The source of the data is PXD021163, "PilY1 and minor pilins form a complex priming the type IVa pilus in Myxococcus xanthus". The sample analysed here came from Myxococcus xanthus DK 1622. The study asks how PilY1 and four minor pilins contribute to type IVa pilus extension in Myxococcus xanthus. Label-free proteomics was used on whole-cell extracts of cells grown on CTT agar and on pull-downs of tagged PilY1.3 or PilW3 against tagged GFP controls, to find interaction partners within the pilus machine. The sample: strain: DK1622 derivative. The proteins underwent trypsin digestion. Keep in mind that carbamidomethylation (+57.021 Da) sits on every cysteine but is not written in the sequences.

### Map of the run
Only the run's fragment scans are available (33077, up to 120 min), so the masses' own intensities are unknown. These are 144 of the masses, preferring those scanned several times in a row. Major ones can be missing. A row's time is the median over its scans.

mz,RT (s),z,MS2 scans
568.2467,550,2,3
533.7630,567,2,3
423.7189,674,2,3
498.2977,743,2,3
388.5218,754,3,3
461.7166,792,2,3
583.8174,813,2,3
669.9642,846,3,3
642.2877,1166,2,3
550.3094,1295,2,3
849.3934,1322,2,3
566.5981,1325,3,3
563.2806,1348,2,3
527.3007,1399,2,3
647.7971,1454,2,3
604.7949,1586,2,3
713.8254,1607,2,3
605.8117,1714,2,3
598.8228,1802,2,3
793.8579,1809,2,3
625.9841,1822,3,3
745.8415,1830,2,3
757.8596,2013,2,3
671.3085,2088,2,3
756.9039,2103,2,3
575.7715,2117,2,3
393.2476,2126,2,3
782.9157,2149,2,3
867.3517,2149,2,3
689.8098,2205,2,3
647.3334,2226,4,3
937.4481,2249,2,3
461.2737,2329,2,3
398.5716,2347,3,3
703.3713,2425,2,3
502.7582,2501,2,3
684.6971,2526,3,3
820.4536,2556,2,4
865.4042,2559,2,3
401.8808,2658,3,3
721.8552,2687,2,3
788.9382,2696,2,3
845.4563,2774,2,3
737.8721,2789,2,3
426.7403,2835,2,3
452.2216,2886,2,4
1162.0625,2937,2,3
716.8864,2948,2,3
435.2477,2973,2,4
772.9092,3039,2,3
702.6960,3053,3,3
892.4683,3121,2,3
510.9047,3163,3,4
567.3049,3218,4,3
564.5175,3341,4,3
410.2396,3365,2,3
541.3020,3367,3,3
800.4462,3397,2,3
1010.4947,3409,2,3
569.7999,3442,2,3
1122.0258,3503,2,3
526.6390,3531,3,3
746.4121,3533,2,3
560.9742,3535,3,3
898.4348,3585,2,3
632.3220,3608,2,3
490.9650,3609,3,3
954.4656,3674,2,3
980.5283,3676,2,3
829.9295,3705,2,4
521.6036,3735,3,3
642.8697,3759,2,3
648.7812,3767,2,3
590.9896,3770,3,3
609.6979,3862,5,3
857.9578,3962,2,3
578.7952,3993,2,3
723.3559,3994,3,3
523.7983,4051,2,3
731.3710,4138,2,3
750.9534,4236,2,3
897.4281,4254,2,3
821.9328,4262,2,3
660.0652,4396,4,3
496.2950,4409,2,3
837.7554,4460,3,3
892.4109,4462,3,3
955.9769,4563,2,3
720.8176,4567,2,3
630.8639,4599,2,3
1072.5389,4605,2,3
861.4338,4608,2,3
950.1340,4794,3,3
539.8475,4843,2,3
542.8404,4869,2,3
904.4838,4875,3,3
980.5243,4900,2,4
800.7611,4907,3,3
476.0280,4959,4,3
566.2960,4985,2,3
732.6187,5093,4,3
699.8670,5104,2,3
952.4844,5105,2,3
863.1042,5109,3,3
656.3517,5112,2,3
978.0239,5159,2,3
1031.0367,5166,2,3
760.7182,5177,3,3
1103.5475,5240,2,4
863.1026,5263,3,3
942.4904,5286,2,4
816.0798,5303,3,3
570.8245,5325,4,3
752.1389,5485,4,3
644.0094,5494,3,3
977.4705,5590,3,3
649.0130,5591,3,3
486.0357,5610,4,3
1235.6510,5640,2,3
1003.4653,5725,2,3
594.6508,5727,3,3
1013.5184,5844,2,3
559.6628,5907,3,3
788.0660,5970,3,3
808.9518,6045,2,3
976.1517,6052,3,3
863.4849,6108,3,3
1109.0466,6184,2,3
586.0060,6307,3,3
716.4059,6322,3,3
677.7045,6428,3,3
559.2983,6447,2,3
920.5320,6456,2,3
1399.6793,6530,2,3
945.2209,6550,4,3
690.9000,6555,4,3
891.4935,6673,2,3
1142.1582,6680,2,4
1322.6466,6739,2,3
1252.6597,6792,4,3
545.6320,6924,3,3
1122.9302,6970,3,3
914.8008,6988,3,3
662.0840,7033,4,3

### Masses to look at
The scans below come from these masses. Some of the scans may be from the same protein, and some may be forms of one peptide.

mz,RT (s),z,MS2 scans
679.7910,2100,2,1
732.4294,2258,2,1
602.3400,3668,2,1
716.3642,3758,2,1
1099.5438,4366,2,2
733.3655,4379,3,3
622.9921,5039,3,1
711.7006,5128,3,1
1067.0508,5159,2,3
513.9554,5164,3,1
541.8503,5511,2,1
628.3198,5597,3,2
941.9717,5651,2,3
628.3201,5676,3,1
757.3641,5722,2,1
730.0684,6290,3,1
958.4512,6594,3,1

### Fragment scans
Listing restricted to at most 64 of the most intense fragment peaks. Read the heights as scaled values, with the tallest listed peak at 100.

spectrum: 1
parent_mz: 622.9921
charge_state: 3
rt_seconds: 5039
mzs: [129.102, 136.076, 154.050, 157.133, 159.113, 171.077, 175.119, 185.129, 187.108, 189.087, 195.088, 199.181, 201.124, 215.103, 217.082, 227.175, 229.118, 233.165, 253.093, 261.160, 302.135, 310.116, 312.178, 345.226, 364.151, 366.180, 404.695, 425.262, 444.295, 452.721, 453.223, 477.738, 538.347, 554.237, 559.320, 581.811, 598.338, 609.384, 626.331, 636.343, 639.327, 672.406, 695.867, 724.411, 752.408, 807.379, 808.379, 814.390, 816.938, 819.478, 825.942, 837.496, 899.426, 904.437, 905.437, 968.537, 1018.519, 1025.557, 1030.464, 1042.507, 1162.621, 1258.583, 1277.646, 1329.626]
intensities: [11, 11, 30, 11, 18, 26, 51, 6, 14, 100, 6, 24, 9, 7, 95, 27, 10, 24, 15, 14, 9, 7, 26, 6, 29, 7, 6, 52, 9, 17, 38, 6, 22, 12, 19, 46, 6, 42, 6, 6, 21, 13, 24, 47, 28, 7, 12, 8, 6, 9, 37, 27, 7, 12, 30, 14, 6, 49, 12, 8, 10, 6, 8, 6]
Suggested sequence: SEFLLDHGMIDAIIHR - 99%
Source protein: Acetyl-coenzyme A carboxylase carboxyl transferase subunit beta (accD, Q1D8V2)
Interpreted peaks: internal AI-CO = 157.13, y1 = 175.12, internal AI = 185.13, a2 = 189.09, internal HG = 195.09, internal LL-CO = 199.18, internal LD-CO = 201.12, b2 = 217.08, internal LL = 227.18, internal LD = 229.12, internal FL-CO = 233.17, internal DH = 253.09, internal FL = 261.16, internal DHG = 310.12, y2 = 312.18, b3 = 364.15, internal LDH = 366.18, y3 = 425.26, y4 = 538.35, y10^2+ = 581.81, y5 = 609.38, y11^2+ = 639.33, y12^2+ = 695.87, y6 = 724.41, y13^2+ = 752.41, y14-H2O^2+ = 816.94, y7-H2O = 819.48, y14^2+ = 825.94, y7 = 837.50, b8 = 899.43, y8 = 968.54, y9 = 1025.56, b9 = 1030.46, y10 = 1162.62, b11 = 1258.58, y11 = 1277.65, b12 = 1329.63

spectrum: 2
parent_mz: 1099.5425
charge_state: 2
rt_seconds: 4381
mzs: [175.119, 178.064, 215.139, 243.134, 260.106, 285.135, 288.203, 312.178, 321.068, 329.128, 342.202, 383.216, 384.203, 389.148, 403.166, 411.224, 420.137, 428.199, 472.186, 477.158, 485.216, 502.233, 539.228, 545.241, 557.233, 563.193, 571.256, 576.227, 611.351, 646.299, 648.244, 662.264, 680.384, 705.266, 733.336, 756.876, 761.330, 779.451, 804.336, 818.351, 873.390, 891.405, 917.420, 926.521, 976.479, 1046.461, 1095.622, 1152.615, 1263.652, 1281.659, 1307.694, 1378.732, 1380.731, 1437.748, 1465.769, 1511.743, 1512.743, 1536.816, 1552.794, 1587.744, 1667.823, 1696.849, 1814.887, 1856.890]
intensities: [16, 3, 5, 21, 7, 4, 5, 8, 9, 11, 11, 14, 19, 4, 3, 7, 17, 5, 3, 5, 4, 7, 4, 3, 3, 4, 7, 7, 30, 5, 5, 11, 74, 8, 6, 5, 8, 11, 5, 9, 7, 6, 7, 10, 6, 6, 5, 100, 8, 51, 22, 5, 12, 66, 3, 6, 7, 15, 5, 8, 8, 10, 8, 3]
Suggested sequence: IEVCCVGVEPEFVPSIAHR - 99%
Source protein: Protein arginine N-methyltransferase domain-containing protein (MXAN_4412, Q1D440)
Interpreted peaks: y1 = 175.12, a2 = 215.14, b2 = 243.13, internal VC = 260.11, y2 = 312.18, internal CC = 321.07, b3 = 342.20, y3 = 383.22, internal EVC = 389.15, internal VCC = 420.14, internal CCVG = 477.16, b4 = 502.23, b5 = 662.26, y6 = 680.38, a6 = 733.34, b6 = 761.33, y7 = 779.45, b7 = 818.35, b8 = 917.42, y8 = 926.52, b9 = 1046.46, y10 = 1152.62, y11-H2O = 1263.65, y11 = 1281.66, y12 = 1380.73, y13 = 1437.75, y14 = 1536.82, y15 = 1696.85, y16 = 1856.89
Another precursor seems to contribute: FVHFDSSAPDAASAALPPELR [z=2] - y2 = 288.20, b3 = 384.20, y5 = 611.35, b5 = 646.30, b8 = 891.41, y11 = 1095.62, y13 = 1307.69, y14 = 1378.73, y15 = 1465.77, y16 = 1552.79, b16 = 1587.74, y17 = 1667.82, y18 = 1814.89

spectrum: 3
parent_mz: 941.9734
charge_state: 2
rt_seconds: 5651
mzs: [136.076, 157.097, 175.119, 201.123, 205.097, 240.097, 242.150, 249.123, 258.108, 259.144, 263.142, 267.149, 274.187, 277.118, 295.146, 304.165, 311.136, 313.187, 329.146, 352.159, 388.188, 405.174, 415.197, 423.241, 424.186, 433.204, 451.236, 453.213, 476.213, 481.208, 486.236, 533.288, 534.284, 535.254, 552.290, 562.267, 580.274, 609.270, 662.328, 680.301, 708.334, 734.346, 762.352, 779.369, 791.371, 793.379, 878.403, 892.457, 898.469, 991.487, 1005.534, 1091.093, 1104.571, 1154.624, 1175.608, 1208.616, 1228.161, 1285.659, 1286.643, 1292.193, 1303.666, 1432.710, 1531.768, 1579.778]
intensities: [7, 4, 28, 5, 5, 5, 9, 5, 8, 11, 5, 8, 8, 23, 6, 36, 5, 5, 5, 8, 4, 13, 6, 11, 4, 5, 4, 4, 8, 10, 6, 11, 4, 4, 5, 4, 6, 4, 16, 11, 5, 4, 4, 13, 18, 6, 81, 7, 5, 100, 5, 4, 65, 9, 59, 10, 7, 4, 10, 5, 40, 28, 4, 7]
Suggested sequence: VGFFEQAILSEECVVR - 99%
Source protein: Protein arginine N-methyltransferase domain-containing protein (MXAN_4412, Q1D440)
Interpreted peaks: b2 = 157.10, y1 = 175.12, internal LS = 201.12, internal GF = 205.10, internal EQ-H2O = 240.10, internal FE-CO = 249.12, internal EQ = 258.11, internal FF-CO = 267.15, y2 = 274.19, internal FE = 277.12, internal FF = 295.15, b3 = 304.17, internal EQA-H2O = 311.14, internal QAI = 313.19, internal EQA = 329.15, internal FEQ = 405.17, a4 = 423.24, internal FFE = 424.19, b4 = 451.24, internal FEQA = 476.21, internal GFFE = 481.21, y4 = 533.29, b5-H2O = 562.27, b5 = 580.27, y5 = 662.33, b6 = 708.33, b7-NH3 = 762.35, b7 = 779.37, y6 = 791.37, y7 = 878.40, b8 = 892.46, y8 = 991.49, b9 = 1005.53, y9 = 1104.57, y10 = 1175.61, y11-H2O = 1285.66, y11-NH3 = 1286.64, y11 = 1303.67, y12 = 1432.71, y13 = 1579.78

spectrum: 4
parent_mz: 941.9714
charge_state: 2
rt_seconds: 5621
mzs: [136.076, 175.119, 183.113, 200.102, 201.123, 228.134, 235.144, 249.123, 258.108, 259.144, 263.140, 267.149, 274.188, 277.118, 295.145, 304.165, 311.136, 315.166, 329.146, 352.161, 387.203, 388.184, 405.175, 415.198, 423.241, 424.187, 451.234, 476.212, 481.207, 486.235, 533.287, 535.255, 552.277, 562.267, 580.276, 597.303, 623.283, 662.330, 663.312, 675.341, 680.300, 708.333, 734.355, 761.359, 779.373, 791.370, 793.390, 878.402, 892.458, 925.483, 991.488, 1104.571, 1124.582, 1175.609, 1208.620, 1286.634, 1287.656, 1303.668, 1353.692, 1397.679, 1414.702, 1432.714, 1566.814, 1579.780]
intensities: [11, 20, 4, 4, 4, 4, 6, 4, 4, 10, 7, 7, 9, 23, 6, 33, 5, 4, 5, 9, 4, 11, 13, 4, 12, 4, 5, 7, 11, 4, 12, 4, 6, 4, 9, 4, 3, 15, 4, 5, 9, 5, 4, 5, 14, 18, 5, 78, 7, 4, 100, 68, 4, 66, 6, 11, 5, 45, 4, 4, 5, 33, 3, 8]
The same precursor as scan 3. Recurring here: scan 3's y6, y7, y8, y9, y10, y11, y12 and y13.
Suggested sequence: VGFFEQAILSEECVVR - 99%
Source protein: Protein arginine N-methyltransferase domain-containing protein (MXAN_4412, Q1D440)
Interpreted peaks: y1 = 175.12, internal QA = 200.10, internal FE-CO = 249.12, internal EQ = 258.11, internal FF-CO = 267.15, y2 = 274.19, internal FE = 277.12, internal FF = 295.15, b3 = 304.17, internal EQA-H2O = 311.14, internal EQA = 329.15, internal FEQ = 405.18, a4 = 423.24, internal FFE = 424.19, b4 = 451.23, internal FEQA = 476.21, internal GFFE = 481.21, y4 = 533.29, b5-H2O = 562.27, b5 = 580.28, y5 = 662.33, b6 = 708.33, b7-H2O = 761.36, b7 = 779.37, y6 = 791.37, y7 = 878.40, b8 = 892.46, y8 = 991.49, y9 = 1104.57, y10 = 1175.61, y11-NH3 = 1286.63, y11 = 1303.67, y12-H2O = 1414.70, y12 = 1432.71, y13 = 1579.78
Another precursor seems to contribute: VTNANLSAAADNLTLEVAQHLGENTVR [z=3] - b2 = 201.12, b3 = 315.17, y6 = 675.34, y8 = 925.48, y10 = 1124.58, y14 = 1566.81

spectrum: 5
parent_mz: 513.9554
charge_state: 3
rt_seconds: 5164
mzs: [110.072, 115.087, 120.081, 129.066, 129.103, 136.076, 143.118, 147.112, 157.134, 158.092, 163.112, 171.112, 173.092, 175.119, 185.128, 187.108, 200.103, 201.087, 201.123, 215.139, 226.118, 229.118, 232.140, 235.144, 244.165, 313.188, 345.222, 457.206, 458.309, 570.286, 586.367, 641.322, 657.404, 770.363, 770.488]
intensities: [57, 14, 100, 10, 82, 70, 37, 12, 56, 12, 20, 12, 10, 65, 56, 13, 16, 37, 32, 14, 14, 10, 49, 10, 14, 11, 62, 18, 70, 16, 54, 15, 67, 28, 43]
Suggested sequence: IAEGAQAELAQLLGR - 99%
Source protein: CRM domain-containing protein (MXAN_1105, Q1DDA8)
Interpreted peaks: internal GA = 129.07, internal LG-CO = 143.12, a2 = 157.13, y1-NH3 = 158.09, internal LG = 171.11, internal AE-CO = 173.09, y1 = 175.12, b2 = 185.13, internal AQ = 200.10, internal AE = 201.09, y2 = 232.14, internal LAQ = 313.19, y3 = 345.22, y4 = 458.31, b6 = 570.29, y5 = 586.37, b7 = 641.32, y6 = 657.40, b8 = 770.36, y7 = 770.49

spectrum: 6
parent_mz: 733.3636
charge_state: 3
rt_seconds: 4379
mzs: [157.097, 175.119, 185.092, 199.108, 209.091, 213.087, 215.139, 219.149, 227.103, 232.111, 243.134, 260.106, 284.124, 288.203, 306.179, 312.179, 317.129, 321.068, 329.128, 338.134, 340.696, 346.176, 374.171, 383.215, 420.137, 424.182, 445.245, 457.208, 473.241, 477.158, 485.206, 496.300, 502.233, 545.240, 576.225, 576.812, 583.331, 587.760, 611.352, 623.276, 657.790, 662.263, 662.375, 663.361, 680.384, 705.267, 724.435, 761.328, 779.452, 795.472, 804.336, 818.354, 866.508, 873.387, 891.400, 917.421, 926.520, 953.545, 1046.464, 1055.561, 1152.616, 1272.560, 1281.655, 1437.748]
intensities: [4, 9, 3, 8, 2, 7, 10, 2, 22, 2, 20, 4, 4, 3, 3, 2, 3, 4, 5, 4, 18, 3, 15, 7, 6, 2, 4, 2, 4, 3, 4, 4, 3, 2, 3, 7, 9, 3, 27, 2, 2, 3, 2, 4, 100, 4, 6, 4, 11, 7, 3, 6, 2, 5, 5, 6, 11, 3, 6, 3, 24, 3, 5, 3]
The same neutral mass as scan 2, at another charge and at about the same time. The peaks in common include that scan's y2, y3, y6, y7, y8, y10, y11 and y13.
Suggested sequence: IEVCCVGVEPEFVPSIAHR - 99%
Source protein: Protein arginine N-methyltransferase domain-containing protein (MXAN_4412, Q1D440)
Interpreted peaks: internal VG = 157.10, y1 = 175.12, internal PS = 185.09, internal EP-CO = 199.11, internal EP-H2O = 209.09, a2 = 215.14, internal EP = 227.10, internal VC-CO = 232.11, b2 = 243.13, internal VC = 260.11, y2 = 312.18, internal CVG = 317.13, internal CC = 321.07, y6^2+ = 340.70, internal PEF = 374.17, y3 = 383.22, internal VCC = 420.14, internal PEFV = 473.24, internal CCVG = 477.16, y4 = 496.30, b4 = 502.23, y10^2+ = 576.81, y5 = 583.33, b5 = 662.26, y6-H2O = 662.38, y6-NH3 = 663.36, y6 = 680.38, b6 = 761.33, y7 = 779.45, b7 = 818.35, b8 = 917.42, y8 = 926.52, b9 = 1046.46, y9 = 1055.56, y10 = 1152.62, b11 = 1272.56, y11 = 1281.66, y13 = 1437.75
Another precursor seems to contribute: FVHFDSSAPDAASAALPPELR [z=3] - y2 = 288.20, y5 = 611.35, y6 = 724.44, y7 = 795.47, y8 = 866.51, b8 = 891.40, y9 = 953.55

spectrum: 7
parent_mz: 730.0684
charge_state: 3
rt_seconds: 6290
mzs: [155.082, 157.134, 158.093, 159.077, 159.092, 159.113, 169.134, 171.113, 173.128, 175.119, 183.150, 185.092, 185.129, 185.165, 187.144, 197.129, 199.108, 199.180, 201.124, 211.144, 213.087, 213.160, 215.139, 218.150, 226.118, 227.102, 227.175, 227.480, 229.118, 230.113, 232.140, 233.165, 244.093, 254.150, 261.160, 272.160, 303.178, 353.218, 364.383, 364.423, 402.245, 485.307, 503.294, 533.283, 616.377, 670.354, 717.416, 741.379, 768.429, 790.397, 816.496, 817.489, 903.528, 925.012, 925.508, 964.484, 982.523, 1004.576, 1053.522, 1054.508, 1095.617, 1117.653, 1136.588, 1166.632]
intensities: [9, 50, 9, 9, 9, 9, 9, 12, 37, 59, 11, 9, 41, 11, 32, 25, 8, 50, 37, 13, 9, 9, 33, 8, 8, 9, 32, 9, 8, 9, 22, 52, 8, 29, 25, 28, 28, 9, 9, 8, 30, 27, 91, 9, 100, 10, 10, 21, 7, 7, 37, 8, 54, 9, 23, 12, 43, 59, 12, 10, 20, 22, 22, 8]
Suggested sequence: ALSVNAGDEITLTSSLLTVAGR - 99%
Source protein: Protein arginine N-methyltransferase domain-containing protein (MXAN_4412, Q1D440)
Interpreted peaks: a2 = 157.13, y1-NH3 = 158.09, internal VA = 171.11, internal LS-CO = 173.13, y1 = 175.12, b2 = 185.13, internal IT-CO = 187.14, internal IT-H2O = 197.13, internal LL-CO = 199.18, internal LS = 201.12, internal IT = 215.14, internal LL = 227.18, y2 = 232.14, internal AGD = 244.09, b3-H2O = 254.15, b3 = 272.16, y3 = 303.18, b4-H2O = 353.22, y4 = 402.25, y5 = 503.29, y6 = 616.38, y8 = 816.50, y9 = 903.53, y10 = 1004.58, b11-H2O = 1053.52, b11-NH3 = 1054.51, y11 = 1117.65

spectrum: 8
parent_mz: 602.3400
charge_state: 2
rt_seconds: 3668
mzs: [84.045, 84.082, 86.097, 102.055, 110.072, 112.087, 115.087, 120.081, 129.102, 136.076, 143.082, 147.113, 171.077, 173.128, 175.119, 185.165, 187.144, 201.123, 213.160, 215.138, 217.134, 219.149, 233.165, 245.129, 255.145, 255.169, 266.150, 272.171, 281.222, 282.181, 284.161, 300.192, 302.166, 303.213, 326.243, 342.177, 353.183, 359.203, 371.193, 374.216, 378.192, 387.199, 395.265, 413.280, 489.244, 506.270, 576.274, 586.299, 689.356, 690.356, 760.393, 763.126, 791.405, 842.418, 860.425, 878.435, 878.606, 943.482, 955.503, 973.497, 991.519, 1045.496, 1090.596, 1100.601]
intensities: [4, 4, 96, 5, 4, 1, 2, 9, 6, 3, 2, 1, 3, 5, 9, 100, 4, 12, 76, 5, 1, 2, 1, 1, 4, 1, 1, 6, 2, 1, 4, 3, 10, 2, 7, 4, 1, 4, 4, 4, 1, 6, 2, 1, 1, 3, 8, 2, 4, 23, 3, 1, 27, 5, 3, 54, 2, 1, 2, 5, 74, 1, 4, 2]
Suggested sequence: LVLSTSPFSPR - 99%
Source protein: Protein arginine N-methyltransferase domain-containing protein (MXAN_4412, Q1D440)
Interpreted peaks: immonium L/I = 86.10, immonium R-NH3 = 112.09, immonium F = 120.08, internal LS-CO = 173.13, y1 = 175.12, a2 = 185.17, internal LS = 201.12, b2 = 213.16, internal PF-CO = 217.13, internal PF = 245.13, y2-NH3 = 255.15, y2 = 272.17, internal VLS-H2O = 282.18, internal VLS = 300.19, y5^2+ = 302.17, b3 = 326.24, y3-NH3 = 342.18, y3 = 359.20, y7-H2O^2+ = 387.20, b4-H2O = 395.27, b4 = 413.28, y4-NH3 = 489.24, y4 = 506.27, y5-NH3 = 586.30, y6 = 690.36, y7 = 791.41, y8-H2O = 860.43, y8 = 878.44, y9 = 991.52, y10 = 1090.60

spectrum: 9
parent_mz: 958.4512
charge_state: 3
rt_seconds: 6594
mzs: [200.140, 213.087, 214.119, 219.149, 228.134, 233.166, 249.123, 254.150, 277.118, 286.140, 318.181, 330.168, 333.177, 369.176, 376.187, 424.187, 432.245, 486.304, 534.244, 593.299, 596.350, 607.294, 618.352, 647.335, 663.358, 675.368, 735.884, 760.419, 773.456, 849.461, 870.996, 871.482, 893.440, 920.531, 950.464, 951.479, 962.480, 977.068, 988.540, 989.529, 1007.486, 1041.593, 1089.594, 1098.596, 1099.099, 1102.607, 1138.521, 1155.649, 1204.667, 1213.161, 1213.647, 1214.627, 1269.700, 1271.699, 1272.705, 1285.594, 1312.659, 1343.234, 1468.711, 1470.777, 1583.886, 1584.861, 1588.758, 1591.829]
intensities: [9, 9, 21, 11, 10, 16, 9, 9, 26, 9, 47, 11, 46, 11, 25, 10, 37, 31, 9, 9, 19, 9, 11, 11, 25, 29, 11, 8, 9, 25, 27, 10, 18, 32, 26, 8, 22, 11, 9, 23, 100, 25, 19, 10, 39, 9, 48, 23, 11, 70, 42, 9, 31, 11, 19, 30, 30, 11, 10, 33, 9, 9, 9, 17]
Suggested sequence: IQGHQVSVGCFVFEFMGGSMGSVVGEK - 99%
Source protein: Acetyl-coenzyme A carboxylase carboxyl transferase subunit beta (accD, Q1D8V2)
Interpreted peaks: internal VGE = 286.14, y3 = 333.18, internal VFE = 376.19, internal FEF = 424.19, y4 = 432.25, b11^2+ = 607.29, y6 = 618.35, b6 = 663.36, y7 = 675.37, b8 = 849.46, y9 = 893.44, y10 = 950.46, y11 = 1007.49, y12 = 1138.52, y13 = 1285.59, b12 = 1312.66, b14 = 1588.76

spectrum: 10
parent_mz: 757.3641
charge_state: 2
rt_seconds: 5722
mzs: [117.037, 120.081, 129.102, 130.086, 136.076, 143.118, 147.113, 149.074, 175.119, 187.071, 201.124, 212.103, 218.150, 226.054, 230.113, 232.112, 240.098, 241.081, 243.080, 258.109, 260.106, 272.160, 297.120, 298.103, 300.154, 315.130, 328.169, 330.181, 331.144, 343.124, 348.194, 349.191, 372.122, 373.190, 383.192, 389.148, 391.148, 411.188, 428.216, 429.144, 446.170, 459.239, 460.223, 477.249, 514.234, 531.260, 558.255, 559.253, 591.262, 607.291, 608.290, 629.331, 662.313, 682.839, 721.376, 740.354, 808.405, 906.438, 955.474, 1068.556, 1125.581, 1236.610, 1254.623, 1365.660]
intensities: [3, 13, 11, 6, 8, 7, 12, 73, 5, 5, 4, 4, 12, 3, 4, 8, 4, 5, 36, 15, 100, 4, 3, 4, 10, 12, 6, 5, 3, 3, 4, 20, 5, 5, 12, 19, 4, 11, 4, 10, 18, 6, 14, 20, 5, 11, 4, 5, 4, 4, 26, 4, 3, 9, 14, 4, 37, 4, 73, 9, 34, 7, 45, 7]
Suggested sequence: MQEGIFSLMQMAK - 99%
Source protein: Acetyl-coenzyme A carboxylase carboxyl transferase subunit beta (accD, Q1D8V2)
Interpreted peaks: immonium F = 120.08, y1-H2O = 129.10, y1-NH3 = 130.09, y1 = 147.11, internal EG = 187.07, y2-NH3 = 201.12, y2 = 218.15, internal QE-CO = 230.11, a2 = 232.11, internal QE-H2O = 240.10, b2-NH3 = 243.08, internal QE = 258.11, b2 = 260.11, internal QEG-H2O = 297.12, internal EGI = 300.15, internal QEG = 315.13, internal IFS-H2O = 330.18, internal QMA = 331.14, internal IFS = 348.19, y3 = 349.19, b3-NH3 = 372.12, internal LMQ = 373.19, b3 = 389.15, internal MQM = 391.15, internal QEGI = 428.22, b4-NH3 = 429.14, b4 = 446.17, y4-H2O = 459.24, y4-NH3 = 460.22, y4 = 477.25, a5 = 531.26, b5 = 559.25, y5-NH3 = 591.26, y5 = 608.29, y12-H2O^2+ = 682.84, y6 = 721.38, y7 = 808.41, b8 = 906.44, y8 = 955.47, y9 = 1068.56, y10 = 1125.58, y11-H2O = 1236.61, y11 = 1254.62, y12-NH3 = 1365.66

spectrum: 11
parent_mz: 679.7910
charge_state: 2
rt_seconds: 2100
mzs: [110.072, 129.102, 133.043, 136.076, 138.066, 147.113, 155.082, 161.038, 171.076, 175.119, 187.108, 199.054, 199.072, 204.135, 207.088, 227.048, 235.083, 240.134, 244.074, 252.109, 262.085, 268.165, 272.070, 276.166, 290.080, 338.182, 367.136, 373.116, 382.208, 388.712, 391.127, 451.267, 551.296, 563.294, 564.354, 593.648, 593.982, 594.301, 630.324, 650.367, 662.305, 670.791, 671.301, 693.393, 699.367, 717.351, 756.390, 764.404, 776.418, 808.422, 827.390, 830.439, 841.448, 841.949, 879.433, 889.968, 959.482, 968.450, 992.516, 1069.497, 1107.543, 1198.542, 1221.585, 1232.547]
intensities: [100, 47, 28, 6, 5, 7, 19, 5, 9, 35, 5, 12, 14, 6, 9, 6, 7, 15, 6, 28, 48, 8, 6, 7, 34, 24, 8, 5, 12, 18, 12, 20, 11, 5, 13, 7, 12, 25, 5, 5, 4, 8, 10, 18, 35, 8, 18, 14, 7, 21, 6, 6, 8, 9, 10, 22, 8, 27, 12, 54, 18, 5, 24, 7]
Suggested sequence: CETCDEIIYR - 99%
Source protein: Acetyl-coenzyme A carboxylase carboxyl transferase subunit beta (accD, Q1D8V2)
Interpreted peaks: a1 = 133.04, immonium Y = 136.08, y1 = 175.12, a2 = 262.09, b2-H2O = 272.07, b2 = 290.08, y2 = 338.18, b3-H2O = 373.12, b3 = 391.13, y3 = 451.27, y4 = 564.35, y5 = 693.39, y6 = 808.42, y7 = 968.45, y8 = 1069.50, y9 = 1198.54
Another precursor seems to contribute: HNDLDNVGFTAR [z=2] - b2 = 252.11, b3 = 367.14, y5 = 551.30, y7 = 764.40, y8 = 879.43, y9 = 992.52, y10 = 1107.54, y11 = 1221.59

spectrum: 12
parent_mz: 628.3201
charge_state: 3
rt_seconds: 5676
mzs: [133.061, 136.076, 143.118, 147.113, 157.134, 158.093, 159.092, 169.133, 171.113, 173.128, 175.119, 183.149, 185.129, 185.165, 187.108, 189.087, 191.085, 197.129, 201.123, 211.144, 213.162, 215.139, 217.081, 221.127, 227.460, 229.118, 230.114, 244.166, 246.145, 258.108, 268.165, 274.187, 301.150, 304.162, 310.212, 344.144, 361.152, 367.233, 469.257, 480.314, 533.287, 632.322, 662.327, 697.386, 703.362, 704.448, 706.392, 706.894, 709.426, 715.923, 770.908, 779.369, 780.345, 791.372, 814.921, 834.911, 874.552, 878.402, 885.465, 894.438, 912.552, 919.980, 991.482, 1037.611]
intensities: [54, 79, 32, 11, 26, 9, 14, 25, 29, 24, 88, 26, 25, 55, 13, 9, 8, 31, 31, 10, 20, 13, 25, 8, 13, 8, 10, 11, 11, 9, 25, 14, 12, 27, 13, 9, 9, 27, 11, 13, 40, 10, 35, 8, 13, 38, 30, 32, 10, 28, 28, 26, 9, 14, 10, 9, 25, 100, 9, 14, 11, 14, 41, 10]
The same neutral mass as scan 3, in a different charge state and at about the same time. Shared peaks include scan 3's b7, y1, y2, y4, y5, y6, y7 and y8.
Suggested sequence: VGFFEQAILSEECVVR - 99%
Source protein: Protein arginine N-methyltransferase domain-containing protein (MXAN_4412, Q1D440)
Interpreted peaks: y1-NH3 = 158.09, y1 = 175.12, y2 = 274.19, b3 = 304.16, y4 = 533.29, y5 = 662.33, b7 = 779.37, y6 = 791.37, y7 = 878.40, y8 = 991.48

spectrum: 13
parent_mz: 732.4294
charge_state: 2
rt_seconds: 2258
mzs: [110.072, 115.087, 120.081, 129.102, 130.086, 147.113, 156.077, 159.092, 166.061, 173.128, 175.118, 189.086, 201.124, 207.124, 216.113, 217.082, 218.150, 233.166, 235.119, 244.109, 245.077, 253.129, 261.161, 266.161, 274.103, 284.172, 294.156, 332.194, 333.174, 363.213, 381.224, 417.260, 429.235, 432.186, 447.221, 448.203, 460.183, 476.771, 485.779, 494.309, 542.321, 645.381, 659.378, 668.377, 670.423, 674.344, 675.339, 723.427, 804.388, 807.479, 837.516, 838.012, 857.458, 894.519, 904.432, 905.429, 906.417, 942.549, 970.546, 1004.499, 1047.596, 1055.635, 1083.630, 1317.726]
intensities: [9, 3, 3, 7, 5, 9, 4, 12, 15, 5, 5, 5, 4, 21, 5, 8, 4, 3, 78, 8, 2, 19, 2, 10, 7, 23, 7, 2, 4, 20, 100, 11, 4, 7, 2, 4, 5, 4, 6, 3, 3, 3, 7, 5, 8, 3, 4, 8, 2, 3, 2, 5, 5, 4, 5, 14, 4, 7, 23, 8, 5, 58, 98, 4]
Suggested sequence: FLRPGQGTLIPHK - 99%
Source protein: Protein arginine N-methyltransferase domain-containing protein (MXAN_4412, Q1D440)
Interpreted peaks: immonium H = 110.07, immonium F = 120.08, y1-H2O = 129.10, y1-NH3 = 130.09, y1 = 147.11, internal PH-CO = 207.12, a2 = 233.17, internal PH = 235.12, b2 = 261.16, y2-H2O = 266.16, y2 = 284.17, y3-H2O = 363.21, y3 = 381.22, b3 = 417.26, b8^2+ = 429.24, b9-H2O^2+ = 476.77, b9^2+ = 485.78, y4 = 494.31, b10^2+ = 542.32, b12^2+ = 659.38, prec-H2O^2+ = 723.43, b8 = 857.46, a9 = 942.55, b9 = 970.55, y10 = 1047.60, a10 = 1055.64, b10 = 1083.63
Another precursor seems to contribute: SEGWVTEGAVDNAK [z=2] - b2 = 217.08, y2 = 218.15, b3 = 274.10, y3 = 332.19, y4 = 447.22, b4 = 460.18, y7 = 674.34, y9 = 904.43

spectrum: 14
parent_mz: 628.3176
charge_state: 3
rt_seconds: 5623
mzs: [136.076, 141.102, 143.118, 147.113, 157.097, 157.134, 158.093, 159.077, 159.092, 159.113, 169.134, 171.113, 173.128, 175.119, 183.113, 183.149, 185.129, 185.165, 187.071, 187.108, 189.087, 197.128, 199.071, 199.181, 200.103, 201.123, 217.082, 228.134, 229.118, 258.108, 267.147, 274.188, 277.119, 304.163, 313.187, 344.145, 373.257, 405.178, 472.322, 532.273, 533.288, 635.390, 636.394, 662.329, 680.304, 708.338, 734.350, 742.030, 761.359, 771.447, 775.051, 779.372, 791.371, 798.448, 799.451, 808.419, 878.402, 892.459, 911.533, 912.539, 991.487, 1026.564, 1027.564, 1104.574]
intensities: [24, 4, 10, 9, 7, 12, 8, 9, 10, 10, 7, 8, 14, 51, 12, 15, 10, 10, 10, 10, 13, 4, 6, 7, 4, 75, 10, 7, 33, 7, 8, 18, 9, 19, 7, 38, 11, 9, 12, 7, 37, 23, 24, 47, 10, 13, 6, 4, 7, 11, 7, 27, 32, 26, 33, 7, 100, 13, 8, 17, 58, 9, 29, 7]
The same neutral mass as scan 3, in a different charge state and at about the same time. Shared peaks include that scan's y1, y2, y4, y5, y6, y7, y8 and y9.
Suggested sequence: VGFFEQAILSEECVVR - 99%
Source protein: Protein arginine N-methyltransferase domain-containing protein (MXAN_4412, Q1D440)
Interpreted peaks: b2 = 157.10, internal AI-CO = 157.13, y1-NH3 = 158.09, internal LS-CO = 173.13, y1 = 175.12, internal LS-H2O = 183.11, internal AI = 185.13, internal SE-CO = 189.09, internal SE-H2O = 199.07, internal QA = 200.10, internal LS = 201.12, internal SE = 217.08, internal EQ = 258.11, y4^2+ = 267.15, y2 = 274.19, internal FE = 277.12, b3 = 304.16, internal QAI = 313.19, y3 = 373.26, internal FEQ = 405.18, y4 = 533.29, y5 = 662.33, b6 = 708.34, b7-H2O = 761.36, b7 = 779.37, y6 = 791.37, y7 = 878.40, b8 = 892.46, y8 = 991.49, y9 = 1104.57
Another precursor seems to contribute: DLDLYYLALR [z=2] - b2 = 229.12, b3 = 344.15, y4 = 472.32, y5 = 635.39, y6 = 798.45, y7 = 911.53, y8 = 1026.56

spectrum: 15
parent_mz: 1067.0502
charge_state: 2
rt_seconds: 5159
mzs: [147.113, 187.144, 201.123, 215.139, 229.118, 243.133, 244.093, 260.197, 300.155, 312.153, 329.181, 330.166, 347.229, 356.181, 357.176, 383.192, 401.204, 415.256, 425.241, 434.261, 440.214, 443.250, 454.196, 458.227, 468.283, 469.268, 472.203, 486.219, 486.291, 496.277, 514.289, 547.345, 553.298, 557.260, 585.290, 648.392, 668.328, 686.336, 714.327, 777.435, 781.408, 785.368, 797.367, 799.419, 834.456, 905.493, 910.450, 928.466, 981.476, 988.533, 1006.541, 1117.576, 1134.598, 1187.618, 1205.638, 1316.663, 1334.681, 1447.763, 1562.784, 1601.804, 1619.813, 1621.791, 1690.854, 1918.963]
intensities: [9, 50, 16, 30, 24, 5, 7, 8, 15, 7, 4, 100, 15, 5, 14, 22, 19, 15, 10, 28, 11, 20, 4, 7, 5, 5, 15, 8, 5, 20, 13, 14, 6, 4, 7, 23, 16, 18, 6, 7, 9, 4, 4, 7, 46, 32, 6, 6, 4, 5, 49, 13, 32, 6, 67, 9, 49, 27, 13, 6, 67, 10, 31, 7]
Suggested sequence: TIDLAGDLEAQTAGETLSSLK - 99%
Source protein: Protein arginine N-methyltransferase domain-containing protein (MXAN_4412, Q1D440)
Interpreted peaks: y1 = 147.11, a2 = 187.14, internal LS = 201.12, b2 = 215.14, internal ID = 229.12, internal LE = 243.13, internal AGD = 244.09, y2 = 260.20, internal DLA = 300.16, b3-H2O = 312.15, b3 = 330.17, y3 = 347.23, internal DLAG = 357.18, internal GETL = 401.20, a4 = 415.26, b4-H2O = 425.24, y4 = 434.26, b4 = 443.25, a5 = 486.29, b5-H2O = 496.28, b5 = 514.29, y5 = 547.35, b6-H2O = 553.30, y6 = 648.39, b7-H2O = 668.33, b7 = 686.34, y7 = 777.44, b8-H2O = 781.41, b8 = 799.42, y8 = 834.46, y9 = 905.49, b9-H2O = 910.45, b9 = 928.47, y10-H2O = 988.53, y10 = 1006.54, y11-NH3 = 1117.58, y11 = 1134.60, y12-H2O = 1187.62, y12 = 1205.64, y13-H2O = 1316.66, y13 = 1334.68, y14 = 1447.76, y15 = 1562.78, y16-H2O = 1601.80, y16 = 1619.81, y17 = 1690.85, y19 = 1918.96

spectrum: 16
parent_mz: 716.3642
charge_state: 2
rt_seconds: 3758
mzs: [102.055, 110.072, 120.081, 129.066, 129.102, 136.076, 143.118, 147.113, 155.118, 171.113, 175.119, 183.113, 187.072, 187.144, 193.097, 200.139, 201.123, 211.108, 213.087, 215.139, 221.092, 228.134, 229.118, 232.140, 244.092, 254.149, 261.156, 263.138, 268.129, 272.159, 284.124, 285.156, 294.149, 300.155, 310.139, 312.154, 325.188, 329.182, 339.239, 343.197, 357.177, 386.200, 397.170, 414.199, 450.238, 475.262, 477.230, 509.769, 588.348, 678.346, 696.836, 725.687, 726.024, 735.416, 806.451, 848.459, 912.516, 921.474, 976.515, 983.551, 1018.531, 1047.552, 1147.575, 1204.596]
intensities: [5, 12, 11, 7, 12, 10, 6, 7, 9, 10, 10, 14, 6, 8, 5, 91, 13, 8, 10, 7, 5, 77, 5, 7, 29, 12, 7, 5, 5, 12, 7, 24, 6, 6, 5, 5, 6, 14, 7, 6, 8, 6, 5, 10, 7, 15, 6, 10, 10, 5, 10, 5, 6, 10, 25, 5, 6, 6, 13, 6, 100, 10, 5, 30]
Suggested sequence: NLGEPDAFISGVGR - 99%
Source protein: Acetyl-coenzyme A carboxylase carboxyl transferase subunit beta (accD, Q1D8V2)
Interpreted peaks: immonium E = 102.06, immonium F = 120.08, internal LG-CO = 143.12, internal LG = 171.11, y1 = 175.12, internal IS-H2O = 183.11, internal GE = 187.07, a2 = 200.14, internal IS = 201.12, b2-NH3 = 211.11, internal PD = 213.09, b2 = 228.13, y2 = 232.14, b3-NH3 = 268.13, internal GEP = 284.12, b3 = 285.16, internal LGE = 300.16, a4 = 386.20, b4-NH3 = 397.17, b4 = 414.20, y5 = 475.26, y10^2+ = 509.77, y6 = 588.35, y7 = 735.42, y8 = 806.45, y9 = 921.47, y10 = 1018.53, y11 = 1147.58, y12 = 1204.60
Another precursor seems to contribute: AGDIITDPDTEILNPGHHICTISEGGK [z=4] - b2 = 129.07, y1 = 147.11, b3 = 244.09, y3 = 261.16, b4 = 357.18, y5 = 477.23

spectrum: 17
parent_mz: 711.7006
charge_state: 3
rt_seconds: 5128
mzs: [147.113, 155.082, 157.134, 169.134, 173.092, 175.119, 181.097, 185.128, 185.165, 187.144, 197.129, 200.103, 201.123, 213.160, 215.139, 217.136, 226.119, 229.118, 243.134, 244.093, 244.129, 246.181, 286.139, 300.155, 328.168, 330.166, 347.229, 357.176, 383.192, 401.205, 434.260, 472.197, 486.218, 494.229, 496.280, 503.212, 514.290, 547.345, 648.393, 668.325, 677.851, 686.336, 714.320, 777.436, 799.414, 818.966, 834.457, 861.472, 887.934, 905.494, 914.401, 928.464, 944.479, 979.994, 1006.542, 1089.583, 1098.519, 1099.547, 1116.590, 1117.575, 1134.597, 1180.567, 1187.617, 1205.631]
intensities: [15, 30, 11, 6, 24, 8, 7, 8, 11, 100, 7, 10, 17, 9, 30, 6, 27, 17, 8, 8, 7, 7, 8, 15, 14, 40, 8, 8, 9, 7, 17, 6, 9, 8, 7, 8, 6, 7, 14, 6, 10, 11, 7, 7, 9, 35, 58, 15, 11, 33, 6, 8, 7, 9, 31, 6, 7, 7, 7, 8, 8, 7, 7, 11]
The same neutral mass as scan 15, in a different charge state. Shared peaks include that scan's y5, y6, y7, y8, y9, y10, y11 and y12.
Suggested sequence: TIDLAGDLEAQTAGETLSSLK - 98%
Source protein: Protein arginine N-methyltransferase domain-containing protein (MXAN_4412, Q1D440)
Interpreted peaks: y1 = 147.11, internal TA-H2O = 155.08, internal LA-CO = 157.13, internal TA = 173.09, internal LA = 185.13, a2 = 187.14, b2-H2O = 197.13, internal AQ = 200.10, internal LS = 201.12, b2 = 215.14, internal ID = 229.12, internal LE = 243.13, internal AGD = 244.09, internal GDL = 286.14, internal DLA = 300.16, b3 = 330.17, y3 = 347.23, internal DLAG = 357.18, internal GETL = 401.21, y4 = 434.26, b5-H2O = 496.28, b5 = 514.29, y5 = 547.35, y6 = 648.39, b7-H2O = 668.33, b7 = 686.34, y7 = 777.44, b8 = 799.41, y8 = 834.46, y9 = 905.49, b9 = 928.46, y10 = 1006.54, y11-H2O = 1116.59, y11-NH3 = 1117.58, y11 = 1134.60, y12-H2O = 1187.62, y12 = 1205.63

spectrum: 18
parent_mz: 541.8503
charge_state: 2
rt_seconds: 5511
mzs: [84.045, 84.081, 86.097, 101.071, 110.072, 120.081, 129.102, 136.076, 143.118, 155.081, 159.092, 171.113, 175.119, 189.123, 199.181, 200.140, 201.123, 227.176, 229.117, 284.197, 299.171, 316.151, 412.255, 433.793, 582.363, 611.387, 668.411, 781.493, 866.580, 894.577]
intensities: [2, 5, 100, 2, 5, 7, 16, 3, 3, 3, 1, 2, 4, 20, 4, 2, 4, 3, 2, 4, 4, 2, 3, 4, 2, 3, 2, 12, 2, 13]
Suggested sequence: AKLGQILGLLG - 90%
Source protein: Acetyl-coenzyme A carboxylase carboxyl transferase subunit beta (accD, Q1D8V2)
Interpreted peaks: immonium Q-NH3 = 84.05, immonium K-NH3 = 84.08, immonium L/I = 86.10, immonium Q = 101.07, y2-H2O = 171.11, y2 = 189.12, internal IL-CO = 199.18, b2 = 200.14, internal IL = 227.18, y3-H2O = 284.20, internal LGQ = 299.17, internal LGQI = 412.26, b6 = 611.39, b8 = 781.49, a9 = 866.58, b9 = 894.58

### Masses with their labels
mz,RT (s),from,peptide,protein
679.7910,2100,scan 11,CETCDEIIYR,accD
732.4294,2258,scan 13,FLRPGQGTLIPHK,Protein arginine N-methyltransferase domain-containing protein (Q1D440)
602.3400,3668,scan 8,LVLSTSPFSPR,Protein arginine N-methyltransferase domain-containing protein (Q1D440)
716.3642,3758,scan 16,NLGEPDAFISGVGR,accD
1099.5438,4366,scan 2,IEVCCVGVEPEFVPSIAHR,Protein arginine N-methyltransferase domain-containing protein (Q1D440)
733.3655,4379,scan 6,IEVCCVGVEPEFVPSIAHR,Protein arginine N-methyltransferase domain-containing protein (Q1D440)
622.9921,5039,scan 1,SEFLLDHGMIDAIIHR,accD
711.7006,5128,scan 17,TIDLAGDLEAQTAGETLSSLK,Protein arginine N-methyltransferase domain-containing protein (Q1D440)
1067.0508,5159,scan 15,TIDLAGDLEAQTAGETLSSLK,Protein arginine N-methyltransferase domain-containing protein (Q1D440)
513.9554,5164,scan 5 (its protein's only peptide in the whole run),IAEGAQAELAQLLGR,CRM domain-containing protein (Q1DDA8) (rests on one peptide)
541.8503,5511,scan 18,AKLGQILGLLG,accD
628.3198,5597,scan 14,VGFFEQAILSEECVVR,Protein arginine N-methyltransferase domain-containing protein (Q1D440)
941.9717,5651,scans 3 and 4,VGFFEQAILSEECVVR,Protein arginine N-methyltransferase domain-containing protein (Q1D440)
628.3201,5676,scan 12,VGFFEQAILSEECVVR,Protein arginine N-methyltransferase domain-containing protein (Q1D440)
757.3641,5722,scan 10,MQEGIFSLMQMAK,accD
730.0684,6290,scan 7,ALSVNAGDEITLTSSLLTVAGR,Protein arginine N-methyltransferase domain-containing protein (Q1D440)
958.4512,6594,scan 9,IQGHQVSVGCFVFEFMGGSMGSVVGEK,accD

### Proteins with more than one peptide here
- Scans 1, 9, 10, 11, 16 and 18: 6 peptides of Acetyl-coenzyme A carboxylase carboxyl transferase subunit beta (accD, Q1D8V2). These scans cover residues 32-41, 106-146, 172-184, 253-268 and 273-283 of its 283 residues.
- Scans 2, 3, 4, 6, 7, 8, 12, 13, 14, 15 and 17: 6 peptides of Protein arginine N-methyltransferase domain-containing protein (MXAN_4412, Q1D440). These scans cover residues 252-283, 327-363, 385-395 and 408-429 of its 437 residues.